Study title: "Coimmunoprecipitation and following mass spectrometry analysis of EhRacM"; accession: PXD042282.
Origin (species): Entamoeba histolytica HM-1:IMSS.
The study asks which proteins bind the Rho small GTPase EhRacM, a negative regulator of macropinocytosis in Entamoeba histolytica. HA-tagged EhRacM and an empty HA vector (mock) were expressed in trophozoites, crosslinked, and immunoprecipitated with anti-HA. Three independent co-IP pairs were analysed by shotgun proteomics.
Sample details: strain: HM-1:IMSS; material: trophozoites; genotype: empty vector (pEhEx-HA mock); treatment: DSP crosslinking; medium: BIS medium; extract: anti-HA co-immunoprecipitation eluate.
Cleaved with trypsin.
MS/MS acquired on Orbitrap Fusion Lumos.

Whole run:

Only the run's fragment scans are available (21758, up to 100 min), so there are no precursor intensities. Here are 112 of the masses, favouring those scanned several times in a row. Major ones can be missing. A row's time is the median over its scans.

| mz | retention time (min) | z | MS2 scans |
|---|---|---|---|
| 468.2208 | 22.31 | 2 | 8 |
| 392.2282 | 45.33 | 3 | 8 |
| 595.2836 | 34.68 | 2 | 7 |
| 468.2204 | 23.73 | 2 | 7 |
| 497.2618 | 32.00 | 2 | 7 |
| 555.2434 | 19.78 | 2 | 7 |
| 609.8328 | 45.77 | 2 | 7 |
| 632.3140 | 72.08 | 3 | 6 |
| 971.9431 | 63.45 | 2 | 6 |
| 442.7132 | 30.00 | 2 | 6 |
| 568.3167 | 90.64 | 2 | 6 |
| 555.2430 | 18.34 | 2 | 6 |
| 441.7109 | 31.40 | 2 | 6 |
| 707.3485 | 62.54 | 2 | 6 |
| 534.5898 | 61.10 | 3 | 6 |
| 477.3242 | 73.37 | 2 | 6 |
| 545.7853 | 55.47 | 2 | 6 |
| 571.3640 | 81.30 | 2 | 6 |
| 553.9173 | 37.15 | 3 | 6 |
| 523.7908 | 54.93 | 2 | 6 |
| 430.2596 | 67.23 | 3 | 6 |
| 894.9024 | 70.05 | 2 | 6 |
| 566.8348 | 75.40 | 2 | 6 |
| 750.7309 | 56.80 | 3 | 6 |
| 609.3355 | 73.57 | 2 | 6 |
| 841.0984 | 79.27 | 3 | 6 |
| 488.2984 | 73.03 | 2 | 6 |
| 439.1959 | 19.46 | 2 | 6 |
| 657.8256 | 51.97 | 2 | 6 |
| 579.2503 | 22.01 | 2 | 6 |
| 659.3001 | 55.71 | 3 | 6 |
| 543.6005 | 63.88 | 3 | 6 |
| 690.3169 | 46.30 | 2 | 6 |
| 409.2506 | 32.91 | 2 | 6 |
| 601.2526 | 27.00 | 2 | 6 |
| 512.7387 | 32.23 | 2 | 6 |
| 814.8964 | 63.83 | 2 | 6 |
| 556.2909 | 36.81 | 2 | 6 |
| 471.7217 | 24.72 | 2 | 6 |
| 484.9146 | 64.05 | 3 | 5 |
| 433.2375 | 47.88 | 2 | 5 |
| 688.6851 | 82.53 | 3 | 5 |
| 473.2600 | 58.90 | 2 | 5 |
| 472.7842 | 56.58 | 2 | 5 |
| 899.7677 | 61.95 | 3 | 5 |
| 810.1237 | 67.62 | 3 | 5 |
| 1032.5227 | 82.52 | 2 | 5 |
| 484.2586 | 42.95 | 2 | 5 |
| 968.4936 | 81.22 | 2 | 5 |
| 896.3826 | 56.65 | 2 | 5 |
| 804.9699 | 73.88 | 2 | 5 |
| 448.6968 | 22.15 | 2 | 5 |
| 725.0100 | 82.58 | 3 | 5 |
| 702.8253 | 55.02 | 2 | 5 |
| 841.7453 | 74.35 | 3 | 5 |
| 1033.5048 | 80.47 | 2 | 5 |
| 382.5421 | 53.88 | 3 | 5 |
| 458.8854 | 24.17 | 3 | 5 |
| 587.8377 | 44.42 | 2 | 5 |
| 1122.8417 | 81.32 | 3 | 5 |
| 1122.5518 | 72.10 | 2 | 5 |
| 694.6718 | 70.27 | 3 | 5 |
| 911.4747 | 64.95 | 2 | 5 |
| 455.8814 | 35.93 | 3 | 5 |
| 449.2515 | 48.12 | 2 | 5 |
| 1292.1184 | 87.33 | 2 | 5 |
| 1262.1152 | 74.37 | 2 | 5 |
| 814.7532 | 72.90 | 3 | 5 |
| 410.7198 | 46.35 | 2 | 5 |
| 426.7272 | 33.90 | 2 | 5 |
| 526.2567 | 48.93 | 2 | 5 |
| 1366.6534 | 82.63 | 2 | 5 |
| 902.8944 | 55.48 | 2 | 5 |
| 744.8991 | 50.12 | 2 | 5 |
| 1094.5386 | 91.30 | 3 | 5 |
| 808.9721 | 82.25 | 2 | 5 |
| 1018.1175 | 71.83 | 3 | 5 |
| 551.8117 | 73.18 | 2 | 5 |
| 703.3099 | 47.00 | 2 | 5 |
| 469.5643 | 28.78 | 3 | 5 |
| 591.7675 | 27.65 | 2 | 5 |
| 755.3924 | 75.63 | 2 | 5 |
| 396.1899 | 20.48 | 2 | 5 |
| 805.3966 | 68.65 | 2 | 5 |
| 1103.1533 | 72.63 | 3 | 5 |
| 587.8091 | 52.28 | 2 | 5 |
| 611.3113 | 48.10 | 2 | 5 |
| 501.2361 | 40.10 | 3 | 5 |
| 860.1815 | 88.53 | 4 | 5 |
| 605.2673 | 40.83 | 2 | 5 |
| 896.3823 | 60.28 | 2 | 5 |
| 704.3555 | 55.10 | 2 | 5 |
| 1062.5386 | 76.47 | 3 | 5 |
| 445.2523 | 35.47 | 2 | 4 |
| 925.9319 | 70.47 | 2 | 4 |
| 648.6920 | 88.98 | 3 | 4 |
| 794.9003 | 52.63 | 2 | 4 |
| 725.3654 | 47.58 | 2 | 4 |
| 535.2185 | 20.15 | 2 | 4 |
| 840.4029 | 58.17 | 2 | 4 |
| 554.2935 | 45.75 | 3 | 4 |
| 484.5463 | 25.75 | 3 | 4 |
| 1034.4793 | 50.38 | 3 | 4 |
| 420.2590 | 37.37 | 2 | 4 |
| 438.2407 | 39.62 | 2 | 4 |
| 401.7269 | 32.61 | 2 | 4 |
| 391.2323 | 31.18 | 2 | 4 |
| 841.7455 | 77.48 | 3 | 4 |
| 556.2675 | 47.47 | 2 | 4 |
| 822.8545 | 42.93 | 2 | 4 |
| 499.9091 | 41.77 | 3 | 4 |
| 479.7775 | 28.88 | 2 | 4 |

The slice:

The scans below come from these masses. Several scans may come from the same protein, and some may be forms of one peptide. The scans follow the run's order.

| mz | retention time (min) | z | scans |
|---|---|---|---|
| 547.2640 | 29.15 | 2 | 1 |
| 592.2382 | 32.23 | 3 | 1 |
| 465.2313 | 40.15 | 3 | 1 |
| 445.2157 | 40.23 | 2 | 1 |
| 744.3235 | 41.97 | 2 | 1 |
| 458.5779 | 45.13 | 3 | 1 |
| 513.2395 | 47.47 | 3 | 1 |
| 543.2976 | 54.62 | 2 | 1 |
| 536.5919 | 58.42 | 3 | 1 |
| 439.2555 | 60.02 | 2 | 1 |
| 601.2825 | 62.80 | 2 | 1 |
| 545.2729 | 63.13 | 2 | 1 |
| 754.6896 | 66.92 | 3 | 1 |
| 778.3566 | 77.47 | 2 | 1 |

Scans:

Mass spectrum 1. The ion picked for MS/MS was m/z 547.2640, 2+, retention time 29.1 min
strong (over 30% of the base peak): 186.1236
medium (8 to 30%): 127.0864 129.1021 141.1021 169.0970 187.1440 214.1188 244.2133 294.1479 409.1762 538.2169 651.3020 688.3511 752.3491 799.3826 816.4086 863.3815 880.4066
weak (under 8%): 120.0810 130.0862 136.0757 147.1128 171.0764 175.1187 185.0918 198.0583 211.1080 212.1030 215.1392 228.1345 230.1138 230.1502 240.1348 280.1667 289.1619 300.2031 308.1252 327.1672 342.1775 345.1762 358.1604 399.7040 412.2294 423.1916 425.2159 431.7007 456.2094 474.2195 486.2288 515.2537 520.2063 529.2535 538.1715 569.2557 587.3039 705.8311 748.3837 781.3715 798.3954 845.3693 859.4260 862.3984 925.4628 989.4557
Top hit: NVQTIEDM(ox)K
Match probability: 99%
Also possible: none found
From: Phospholipase B-like (EHI_097630, C4M934)
Annotated peaks: y1-H2O (129.1021), y1-NH3 (130.0862), y1 (147.1128), a2 (186.1236), int(TI-CO) (187.1440), int(QT-H2O) (212.1030), b2 (214.1188), int(TI) (215.1392), int(VQ) (228.1345), int(QT) (230.1138), y2-CH4SO (230.1502), y2 (294.1479), b3 (342.1775), y3-CH4SO (345.1762), int(IED) (358.1604), y3 (409.1762), b4-H2O (425.2159), y7-H2O^2 (431.7007), y4-CH4SO (474.2195), y4-H2O (520.2063), y4 (538.2169), y5-CH4SO (587.3039), y5 (651.3020), y6-CH4SO (688.3511), y6 (752.3491), y7-CH4SO (816.4086), y7-H2O (862.3984), y7-NH3 (863.3815), y7 (880.4066)

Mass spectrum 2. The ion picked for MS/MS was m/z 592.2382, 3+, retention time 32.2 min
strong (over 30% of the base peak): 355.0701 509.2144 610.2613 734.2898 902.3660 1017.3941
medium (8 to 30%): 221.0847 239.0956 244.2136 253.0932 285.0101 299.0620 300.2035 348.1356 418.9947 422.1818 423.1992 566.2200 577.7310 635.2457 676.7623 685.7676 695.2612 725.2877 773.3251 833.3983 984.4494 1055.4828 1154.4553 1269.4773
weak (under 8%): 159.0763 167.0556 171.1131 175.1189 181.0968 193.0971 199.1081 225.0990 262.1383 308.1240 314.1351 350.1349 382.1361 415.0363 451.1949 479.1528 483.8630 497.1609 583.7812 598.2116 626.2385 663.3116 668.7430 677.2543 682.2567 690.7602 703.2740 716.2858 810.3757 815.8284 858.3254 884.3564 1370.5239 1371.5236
Top hit: SGYPTDHDEYTSC(cam)SR
Match probability: 99%
Also possible: none found
From: Phospholipase B-like (EHI_097630, C4M934)
Annotated peaks: int(PT-CO) (171.1131), y1 (175.1189), int(PT-H2O) (181.0968), int(PT) (199.1081), int(DH-CO) (225.0990), int(DH) (253.0932), b3 (308.1240), int(PTD) (314.1351), int(HDE) (382.1361), y3 (422.1818), int(PTDH) (451.1949), int(DHDE) (497.1609), y4 (509.2144), int(PTDHD) (566.2200), y9^2 (577.7310), y5 (610.2613), y10-H2O^2 (626.2385), y10^2 (635.2457), y11-H2O^2 (676.7623), y11^2 (685.7676), int(PTDHDE) (695.2612), y12-H2O^2 (725.2877), y12^2 (734.2898), y6 (773.3251), y13^2 (815.8284), y7-H2O (884.3564), y7 (902.3660), y8 (1017.3941), y9 (1154.4553), y10 (1269.4773), y11 (1370.5239), y11 13C (1371.5236)

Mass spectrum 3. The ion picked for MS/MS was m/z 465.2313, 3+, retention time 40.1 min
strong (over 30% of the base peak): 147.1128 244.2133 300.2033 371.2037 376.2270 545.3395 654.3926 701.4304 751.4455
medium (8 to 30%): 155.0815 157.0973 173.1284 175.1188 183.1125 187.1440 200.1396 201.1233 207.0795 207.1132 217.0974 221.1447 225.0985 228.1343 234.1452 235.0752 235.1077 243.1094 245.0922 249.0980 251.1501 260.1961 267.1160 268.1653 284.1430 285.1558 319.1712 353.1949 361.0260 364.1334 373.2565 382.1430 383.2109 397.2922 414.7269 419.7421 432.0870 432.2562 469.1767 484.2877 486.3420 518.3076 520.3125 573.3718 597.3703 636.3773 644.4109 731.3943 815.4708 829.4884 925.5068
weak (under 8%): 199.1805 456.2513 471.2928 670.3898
Top hit: M(ox)SFSSSPGLIHSK
Match probability: 99%
Also possible: none found
From: Phospholipase B-like (EHI_097630, C4M934)
Annotated peaks: y1 (147.1128), a2 (207.0795), y2 (234.1452), b2 (235.0752), int(PGL) (268.1653), y3-H2O (353.1949), b3-H2O (364.1334), y3 (371.2037), y7^2 (376.2270), b3 (382.1430), y8^2 (419.7421), b4 (469.1767), y4 (484.2877), int(PGLIH) (518.3076), y5 (597.3703), y6-H2O (636.3773), y6 (654.3926), y7 (751.4455), y9 (925.5068)
Another precursor seems to contribute: VGQVLISGR/2 at m/z 464.78, with b2 (157.0973), y1 (175.1188), b3 (285.1558), y3 (319.1712), y4 (432.2562), y5 (545.3395), y6 (644.4109), y8 (829.4884)

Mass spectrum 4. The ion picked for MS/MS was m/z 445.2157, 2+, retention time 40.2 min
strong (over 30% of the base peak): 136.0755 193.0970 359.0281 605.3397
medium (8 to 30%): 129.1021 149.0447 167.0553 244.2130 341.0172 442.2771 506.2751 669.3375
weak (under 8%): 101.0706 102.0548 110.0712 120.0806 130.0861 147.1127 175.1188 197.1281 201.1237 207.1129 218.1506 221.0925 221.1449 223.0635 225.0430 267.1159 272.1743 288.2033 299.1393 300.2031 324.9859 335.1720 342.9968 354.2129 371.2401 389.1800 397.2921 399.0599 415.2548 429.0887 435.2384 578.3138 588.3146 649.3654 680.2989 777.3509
Top hit: GYYAM(ox)LR
Match probability: 99%
Also possible: none found
From: Phospholipase B-like (EHI_097630, C4M934)
Annotated peaks: immonium Y (136.0755), y1 (175.1188), a2 (193.0970), b2 (221.0925), y2 (288.2033), y5^2 (335.1720), y3-CH4SO (371.2401), y3 (435.2384), y4-CH4SO (442.2771), y4 (506.2751), y5-CH4SO (605.3397), y5 (669.3375)

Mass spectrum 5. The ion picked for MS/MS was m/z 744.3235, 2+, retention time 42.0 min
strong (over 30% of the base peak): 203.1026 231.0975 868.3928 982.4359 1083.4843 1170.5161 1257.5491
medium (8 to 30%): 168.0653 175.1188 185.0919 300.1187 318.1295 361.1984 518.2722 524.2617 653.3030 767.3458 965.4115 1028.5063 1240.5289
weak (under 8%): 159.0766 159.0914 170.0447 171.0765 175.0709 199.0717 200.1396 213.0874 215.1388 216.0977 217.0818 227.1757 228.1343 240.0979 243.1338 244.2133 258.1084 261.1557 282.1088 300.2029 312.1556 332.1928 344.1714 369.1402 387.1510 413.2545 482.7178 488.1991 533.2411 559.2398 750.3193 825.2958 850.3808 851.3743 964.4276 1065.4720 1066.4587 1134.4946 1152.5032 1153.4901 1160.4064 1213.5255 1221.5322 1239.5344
Top hit: TESSTNTNEYWR
Match probability: 99%
Also possible: none found
From: Phospholipase B-like (EHI_097630, C4M934)
Annotated peaks: immonium W (159.0914), int(SS) (175.0709), y1 (175.1188), int(ES-H2O) (199.0717), a2 (203.1026), b2-H2O (213.0874), int(TN) (216.0977), int(ES) (217.0818), b2 (231.0975), b3-H2O (300.1187), b3 (318.1295), y2-NH3 (344.1714), y2 (361.1984), b4-H2O (387.1510), y7-H2O^2 (482.7178), b5-H2O (488.1991), y3 (524.2617), y8-H2O^2 (533.2411), y4 (653.3030), y5-NH3 (750.3193), y5 (767.3458), y6-H2O (850.3808), y6-NH3 (851.3743), y6 (868.3928), y7-H2O (964.4276), y7-NH3 (965.4115), y7 (982.4359), y8-H2O (1065.4720), y8-NH3 (1066.4587), y8 (1083.4843), y9-H2O (1152.5032), y9-NH3 (1153.4901), y9 (1170.5161), y10-H2O (1239.5344), y10-NH3 (1240.5289), y10 (1257.5491)

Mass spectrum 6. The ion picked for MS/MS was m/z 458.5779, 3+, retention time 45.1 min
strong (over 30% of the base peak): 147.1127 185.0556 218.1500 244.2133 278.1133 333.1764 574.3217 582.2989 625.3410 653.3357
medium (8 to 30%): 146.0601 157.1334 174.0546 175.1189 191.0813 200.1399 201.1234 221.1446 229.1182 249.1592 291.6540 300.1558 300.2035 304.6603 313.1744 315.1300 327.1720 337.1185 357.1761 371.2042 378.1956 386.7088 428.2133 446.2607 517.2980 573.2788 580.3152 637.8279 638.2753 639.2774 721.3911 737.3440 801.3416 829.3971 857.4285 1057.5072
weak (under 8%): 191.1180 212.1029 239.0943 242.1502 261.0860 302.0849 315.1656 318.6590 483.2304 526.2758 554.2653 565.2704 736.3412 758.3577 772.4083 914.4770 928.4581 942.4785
Top hit: VDRPNAFGAIDAK
Match probability: 99%
Also possible: none found
From: Phospholipase B-like (EHI_097630, C4M934)
Annotated peaks: y1 (147.1127), y2-H2O (200.1399), y2-NH3 (201.1234), int(PN) (212.1029), y2 (218.1500), int(ID) (229.1182), int(GAI) (242.1502), b5^2 (291.6540), int(AID) (300.1558), y3-H2O (315.1656), b6-NH3^2 (318.6590), b6^2 (327.1720), y3 (333.1764), int(GAID) (357.1761), b3 (371.2042), y4 (446.2607), int(DRPN) (483.2304), y5 (517.2980), b5-NH3 (565.2704), y6 (574.3217), y11^2 (580.3152), b5 (582.2989), a6 (625.3410), y12^2 (637.8279), b6 (653.3357), y7 (721.3911), b8 (857.4285), b9 (928.4581)

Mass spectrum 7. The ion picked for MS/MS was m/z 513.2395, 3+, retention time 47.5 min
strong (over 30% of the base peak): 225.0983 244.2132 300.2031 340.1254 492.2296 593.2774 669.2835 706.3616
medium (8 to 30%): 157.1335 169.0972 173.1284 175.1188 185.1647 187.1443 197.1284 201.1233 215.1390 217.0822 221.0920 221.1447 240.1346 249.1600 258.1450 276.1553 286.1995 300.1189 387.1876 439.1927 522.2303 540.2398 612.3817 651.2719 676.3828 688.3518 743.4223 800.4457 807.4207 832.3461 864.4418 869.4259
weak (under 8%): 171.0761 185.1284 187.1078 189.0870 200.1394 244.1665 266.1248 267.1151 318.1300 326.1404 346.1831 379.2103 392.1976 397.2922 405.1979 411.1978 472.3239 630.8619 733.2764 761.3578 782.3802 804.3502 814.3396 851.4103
Top hit: SHDVTEYLTSEEK
Match probability: 99%
Also possible: none found
From: Phospholipase B-like (EHI_097630, C4M934)
Annotated peaks: int(TS-H2O) (171.0761), int(VT-CO) (173.1284), int(LT-CO) (187.1443), int(TS) (189.0870), int(LT-H2O) (197.1284), int(VT) (201.1233), int(LT) (215.1390), int(SE) (217.0822), b2 (225.0983), y2-H2O (258.1450), y2 (276.1553), int(TSE-H2O) (300.1189), int(TSE) (318.1300), b6-H2O^2 (326.1404), b3 (340.1254), y3-H2O (387.1876), y3 (405.1979), a4 (411.1978), b4 (439.1927), y4 (492.2296), b5-H2O (522.2303), b5 (540.2398), y5 (593.2774), b6-H2O (651.2719), b6 (669.2835), y6-H2O (688.3518), y6 (706.3616), a7 (804.3502), b7-H2O (814.3396), b7 (832.3461), y7-H2O (851.4103), y7 (869.4259)

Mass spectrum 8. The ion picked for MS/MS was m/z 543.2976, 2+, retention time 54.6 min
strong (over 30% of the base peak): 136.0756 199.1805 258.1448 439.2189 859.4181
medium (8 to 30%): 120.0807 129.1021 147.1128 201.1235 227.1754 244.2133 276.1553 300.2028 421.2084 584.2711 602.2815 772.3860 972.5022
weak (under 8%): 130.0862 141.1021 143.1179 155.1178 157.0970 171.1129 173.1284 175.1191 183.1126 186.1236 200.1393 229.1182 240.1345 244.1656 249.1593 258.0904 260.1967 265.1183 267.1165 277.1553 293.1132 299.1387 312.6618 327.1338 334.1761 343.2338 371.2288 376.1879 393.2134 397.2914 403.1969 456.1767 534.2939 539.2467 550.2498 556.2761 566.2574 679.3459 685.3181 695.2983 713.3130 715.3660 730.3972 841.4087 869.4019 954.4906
Top hit: ILSGLYYEK
Match probability: 99%
Also possible: none found
From: Phospholipase B-like (EHI_097630, C4M934)
Annotated peaks: y1-H2O (129.1021), y1-NH3 (130.0862), immonium Y (136.0756), int(GL-CO) (143.1179), y1 (147.1128), int(GL) (171.1129), int(LS-CO) (173.1284), int(LS-H2O) (183.1126), a2 (199.1805), int(LS) (201.1235), b2 (227.1754), int(LY-CO) (249.1593), y2-H2O (258.1448), int(YE-CO) (265.1183), y2 (276.1553), int(LY) (277.1553), int(YE) (293.1132), int(YY-CO) (299.1387), int(YY) (327.1338), int(GLY) (334.1761), a4 (343.2338), b4 (371.2288), y3-H2O (421.2084), y3 (439.2189), int(YYE) (456.1767), parent-H2O^2 (534.2939), y4-H2O (584.2711), y4 (602.2815), y5 (715.3660), y6 (772.3860), y7-H2O (841.4087), y7 (859.4181), y8-H2O (954.4906), y8 (972.5022)

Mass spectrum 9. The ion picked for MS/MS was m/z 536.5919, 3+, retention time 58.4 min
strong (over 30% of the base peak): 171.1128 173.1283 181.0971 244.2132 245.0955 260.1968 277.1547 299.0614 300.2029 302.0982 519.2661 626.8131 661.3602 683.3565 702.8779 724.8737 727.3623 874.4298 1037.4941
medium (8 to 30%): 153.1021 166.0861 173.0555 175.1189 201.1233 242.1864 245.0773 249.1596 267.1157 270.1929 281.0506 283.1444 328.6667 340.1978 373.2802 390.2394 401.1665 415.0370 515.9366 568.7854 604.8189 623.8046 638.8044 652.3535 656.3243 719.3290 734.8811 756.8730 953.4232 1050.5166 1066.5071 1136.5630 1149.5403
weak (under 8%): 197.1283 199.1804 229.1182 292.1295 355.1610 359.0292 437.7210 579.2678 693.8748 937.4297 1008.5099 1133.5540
Top hit: AVGDEVYFAHGTWR
Match probability: 99%
Also possible: none found
From: Phospholipase B-like (EHI_097630, C4M934)
Annotated peaks: b2-H2O (153.1021), b2 (171.1128), y1 (175.1189), int(GDE) (302.0982), y5^2 (328.6667), int(VGDE) (401.1665), y7^2 (437.7210), y4 (519.2661), y9^2 (568.7854), y5 (656.3243), y12^2 (719.3290), y6 (727.3623), y7 (874.4298), y8 (1037.4941), y9 (1136.5630)

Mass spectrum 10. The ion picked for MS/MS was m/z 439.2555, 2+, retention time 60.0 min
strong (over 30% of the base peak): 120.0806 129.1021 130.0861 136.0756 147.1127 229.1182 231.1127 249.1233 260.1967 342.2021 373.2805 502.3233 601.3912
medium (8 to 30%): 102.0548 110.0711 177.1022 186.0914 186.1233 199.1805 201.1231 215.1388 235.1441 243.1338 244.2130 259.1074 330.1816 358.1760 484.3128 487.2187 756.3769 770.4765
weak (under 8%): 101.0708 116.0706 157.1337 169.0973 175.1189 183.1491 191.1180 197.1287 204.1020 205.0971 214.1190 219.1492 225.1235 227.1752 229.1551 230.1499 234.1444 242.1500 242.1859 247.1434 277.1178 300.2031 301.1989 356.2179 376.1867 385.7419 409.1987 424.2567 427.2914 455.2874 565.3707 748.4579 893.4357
Top hit: EFVELIK
Match probability: 99%
Also possible: none found
From: Phospholipase B-like (EHI_097630, C4M934)
Annotated peaks: a1 (102.0548), immonium F (120.0806), y1-H2O (129.1021), y1-NH3 (130.0861), y1 (147.1127), int(LI-CO) (199.1805), int(VE-CO) (201.1231), int(EL-CO) (215.1388), int(FV-CO) (219.1492), int(EL-H2O) (225.1235), int(LI) (227.1752), int(VE) (229.1182), y2-H2O (242.1859), int(EL) (243.1338), int(FV) (247.1434), a2 (249.1233), b2-H2O (259.1074), y2 (260.1967), b2 (277.1178), y5^2 (301.1989), int(VEL) (342.2021), int(ELI) (356.2179), b3-H2O (358.1760), y3 (373.2805), b3 (376.1867), int(VELI) (455.2874), y4-H2O (484.3128), b4-H2O (487.2187), y4 (502.3233), y5 (601.3912), y6 (748.4579)

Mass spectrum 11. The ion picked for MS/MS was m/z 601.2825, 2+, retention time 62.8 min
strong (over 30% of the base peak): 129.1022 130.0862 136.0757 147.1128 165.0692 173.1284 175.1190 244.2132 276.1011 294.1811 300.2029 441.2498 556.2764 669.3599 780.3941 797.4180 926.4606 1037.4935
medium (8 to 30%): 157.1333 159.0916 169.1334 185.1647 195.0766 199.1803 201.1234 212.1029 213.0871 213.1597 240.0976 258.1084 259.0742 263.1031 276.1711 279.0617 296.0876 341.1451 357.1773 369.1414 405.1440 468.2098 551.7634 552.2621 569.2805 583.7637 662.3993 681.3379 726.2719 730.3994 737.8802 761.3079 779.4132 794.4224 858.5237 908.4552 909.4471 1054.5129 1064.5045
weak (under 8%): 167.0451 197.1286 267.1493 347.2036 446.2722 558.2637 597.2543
Top hit: M(ox)QEQLDFFK
Match probability: 99%
Also possible: none found
From: Phospholipase B-like (EHI_097630, C4M934)
Annotated peaks: y1-H2O (129.1022), y1-NH3 (130.0862), y1 (147.1128), b2-CH4SO (212.1029), int(QE-H2O) (240.0976), int(QE) (258.1084), b2-NH3 (259.0742), int(DF) (263.1031), b2 (276.1011), y2-H2O (276.1711), y2 (294.1811), b3-CH4SO (341.1451), int(QLD) (357.1773), b3 (405.1440), y3 (441.2498), y4 (556.2764), parent-CH4SO^2 (569.2805), y5 (669.3599), b6 (761.3079), y6-H2O (779.4132), y6-NH3 (780.3941), y6 (797.4180), y7-H2O (908.4552), y7 (926.4606), y8-NH3 (1037.4935), y8 (1054.5129)

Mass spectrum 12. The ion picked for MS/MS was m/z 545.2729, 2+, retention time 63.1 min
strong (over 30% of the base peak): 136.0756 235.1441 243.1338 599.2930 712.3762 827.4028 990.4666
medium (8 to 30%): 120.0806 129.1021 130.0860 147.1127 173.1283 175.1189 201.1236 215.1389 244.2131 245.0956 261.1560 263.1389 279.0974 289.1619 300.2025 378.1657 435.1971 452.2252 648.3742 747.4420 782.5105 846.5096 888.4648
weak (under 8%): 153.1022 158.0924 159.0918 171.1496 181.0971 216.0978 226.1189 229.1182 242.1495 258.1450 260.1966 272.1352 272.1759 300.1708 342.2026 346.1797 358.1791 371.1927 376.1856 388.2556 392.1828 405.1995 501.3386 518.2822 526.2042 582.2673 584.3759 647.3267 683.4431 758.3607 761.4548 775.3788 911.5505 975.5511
Top hit: VYDLFYGGR
Match probability: 99%
Also possible: none found
From: Phospholipase B-like (EHI_097630, C4M934)
Annotated peaks: immonium F (120.0806), immonium Y (136.0756), y1-NH3 (158.0924), y1 (175.1189), int(DL-CO) (201.1236), int(DL) (229.1182), a2 (235.1441), b2 (263.1389), y3-NH3 (272.1352), int(YD) (279.0974), y3 (289.1619), int(DLF) (376.1856), b3 (378.1657), int(YDL) (392.1828), y7-H2O^2 (405.1995), y4-NH3 (435.1971), y4 (452.2252), y5-NH3 (582.2673), y5 (599.2930), y6 (712.3762), y7 (827.4028), y8 (990.4666)
Another precursor seems to contribute: IEVVM(ox)LQLK/2 at m/z 544.82, with y1 (147.1127), b2 (243.1338), y2 (260.1966), b3 (342.2026), y3 (388.2556), y4 (501.3386), y5 (648.3742), y6 (747.4420), y7 (846.5096), y8 (975.5511)

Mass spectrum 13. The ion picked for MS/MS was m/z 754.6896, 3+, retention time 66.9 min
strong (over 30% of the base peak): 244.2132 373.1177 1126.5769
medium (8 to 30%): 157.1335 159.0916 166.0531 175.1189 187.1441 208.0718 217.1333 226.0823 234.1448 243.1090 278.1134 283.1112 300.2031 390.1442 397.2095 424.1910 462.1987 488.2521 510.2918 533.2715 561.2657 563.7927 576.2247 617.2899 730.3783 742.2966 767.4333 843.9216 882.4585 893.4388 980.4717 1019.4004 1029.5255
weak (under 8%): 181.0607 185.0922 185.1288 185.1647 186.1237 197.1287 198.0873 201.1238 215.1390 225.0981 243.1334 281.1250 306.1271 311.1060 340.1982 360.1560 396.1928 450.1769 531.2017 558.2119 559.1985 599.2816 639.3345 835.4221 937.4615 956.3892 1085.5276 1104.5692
Top hit: QNM(ox)WPSYNVPFDKEIYSK
Match probability: 99%
Also possible: none found
From: Phospholipase B-like (EHI_097630, C4M934)
Annotated peaks: immonium W (159.0916), int(PS) (185.0922), int(VP) (197.1287), int(EI-CO) (215.1390), b2-H2O (225.0981), b2-NH3 (226.0823), y2 (234.1448), b2 (243.1090), int(EI) (243.1334), int(YN) (278.1134), int(PFD) (360.1560), b3-NH3 (373.1177), b3 (390.1442), y3 (397.2095), int(PSYN) (462.1987), int(PFDK) (488.2521), y4 (510.2918), b4-H2O (558.2119), b4-NH3 (559.1985), int(PSYNV) (561.2657), y9^2 (563.7927), b4 (576.2247), int(PFDKE) (617.2899), y5 (639.3345), int(PFDKEI) (730.3783), b6-H2O (742.2966), y6 (767.4333), y14^2 (843.9216), y7 (882.4585), b8-H2O (1019.4004), y8 (1029.5255), y9 (1126.5769)

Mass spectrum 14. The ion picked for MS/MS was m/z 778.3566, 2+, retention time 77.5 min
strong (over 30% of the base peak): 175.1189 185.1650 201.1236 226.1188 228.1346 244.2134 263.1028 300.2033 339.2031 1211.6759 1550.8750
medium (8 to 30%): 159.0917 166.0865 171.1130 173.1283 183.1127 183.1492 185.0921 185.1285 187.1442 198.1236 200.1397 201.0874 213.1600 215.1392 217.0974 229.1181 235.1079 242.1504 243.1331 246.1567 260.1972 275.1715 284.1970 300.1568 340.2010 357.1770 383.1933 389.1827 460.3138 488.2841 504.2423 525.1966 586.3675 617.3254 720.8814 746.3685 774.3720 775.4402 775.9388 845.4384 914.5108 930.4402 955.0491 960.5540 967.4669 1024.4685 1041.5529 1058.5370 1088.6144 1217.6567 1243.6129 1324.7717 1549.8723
Top hit: FDFDWVEINDKQ
Match probability: 90%
Also possible: none found
From: Phospholipase B-like (EHI_097630, C4M934)
Annotated peaks: immonium W (159.0917), a2 (235.1079), b2 (263.1028), y2 (275.1715), y4 (504.2423), b4 (525.1966), y5 (617.3254), y6 (746.3685), y7 (845.4384)
Another precursor seems to contribute: GLIAEVTVPQLPSLNVDSPVKR/3 at m/z 778.11, with b2 (171.1130), y1 (175.1189), b3 (284.1970), y5 (586.3675), y8 (914.5108), y11 (1211.6759), y14 (1549.8723)

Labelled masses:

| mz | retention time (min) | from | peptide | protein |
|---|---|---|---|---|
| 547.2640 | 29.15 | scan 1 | NVQTIEDM(ox)K | Phospholipase B-like (C4M934) |
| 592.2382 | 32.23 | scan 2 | SGYPTDHDEYTSC(cam)SR | Phospholipase B-like (C4M934) |
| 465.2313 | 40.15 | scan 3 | M(ox)SFSSSPGLIHSK | Phospholipase B-like (C4M934) |
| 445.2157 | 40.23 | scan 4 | GYYAM(ox)LR | Phospholipase B-like (C4M934) |
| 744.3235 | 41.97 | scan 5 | TESSTNTNEYWR | Phospholipase B-like (C4M934) |
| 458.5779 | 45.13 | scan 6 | VDRPNAFGAIDAK | Phospholipase B-like (C4M934) |
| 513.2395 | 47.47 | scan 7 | SHDVTEYLTSEEK | Phospholipase B-like (C4M934) |
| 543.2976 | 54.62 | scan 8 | ILSGLYYEK | Phospholipase B-like (C4M934) |
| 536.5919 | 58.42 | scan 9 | AVGDEVYFAHGTWR | Phospholipase B-like (C4M934) |
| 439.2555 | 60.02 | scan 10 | EFVELIK | Phospholipase B-like (C4M934) |
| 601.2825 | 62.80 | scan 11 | M(ox)QEQLDFFK | Phospholipase B-like (C4M934) |
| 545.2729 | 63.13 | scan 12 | VYDLFYGGR | Phospholipase B-like (C4M934) |
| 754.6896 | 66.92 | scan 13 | QNM(ox)WPSYNVPFDKEIYSK | Phospholipase B-like (C4M934) |
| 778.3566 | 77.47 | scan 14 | FDFDWVEINDKQ | Phospholipase B-like (C4M934) |

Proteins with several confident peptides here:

- Scans 1, 2, 3, 4, 5, 6, 7, 8, 9, 10, 11, 12, 13 and 14: 14 peptides of Phospholipase B-like (EHI_097630, C4M934). These scans cover residues 108-128, 206-226, 230-238, 242-254, 295-303, 307-313, 352-397, 407-415, 445-457 and 498-509 of its 509 residues.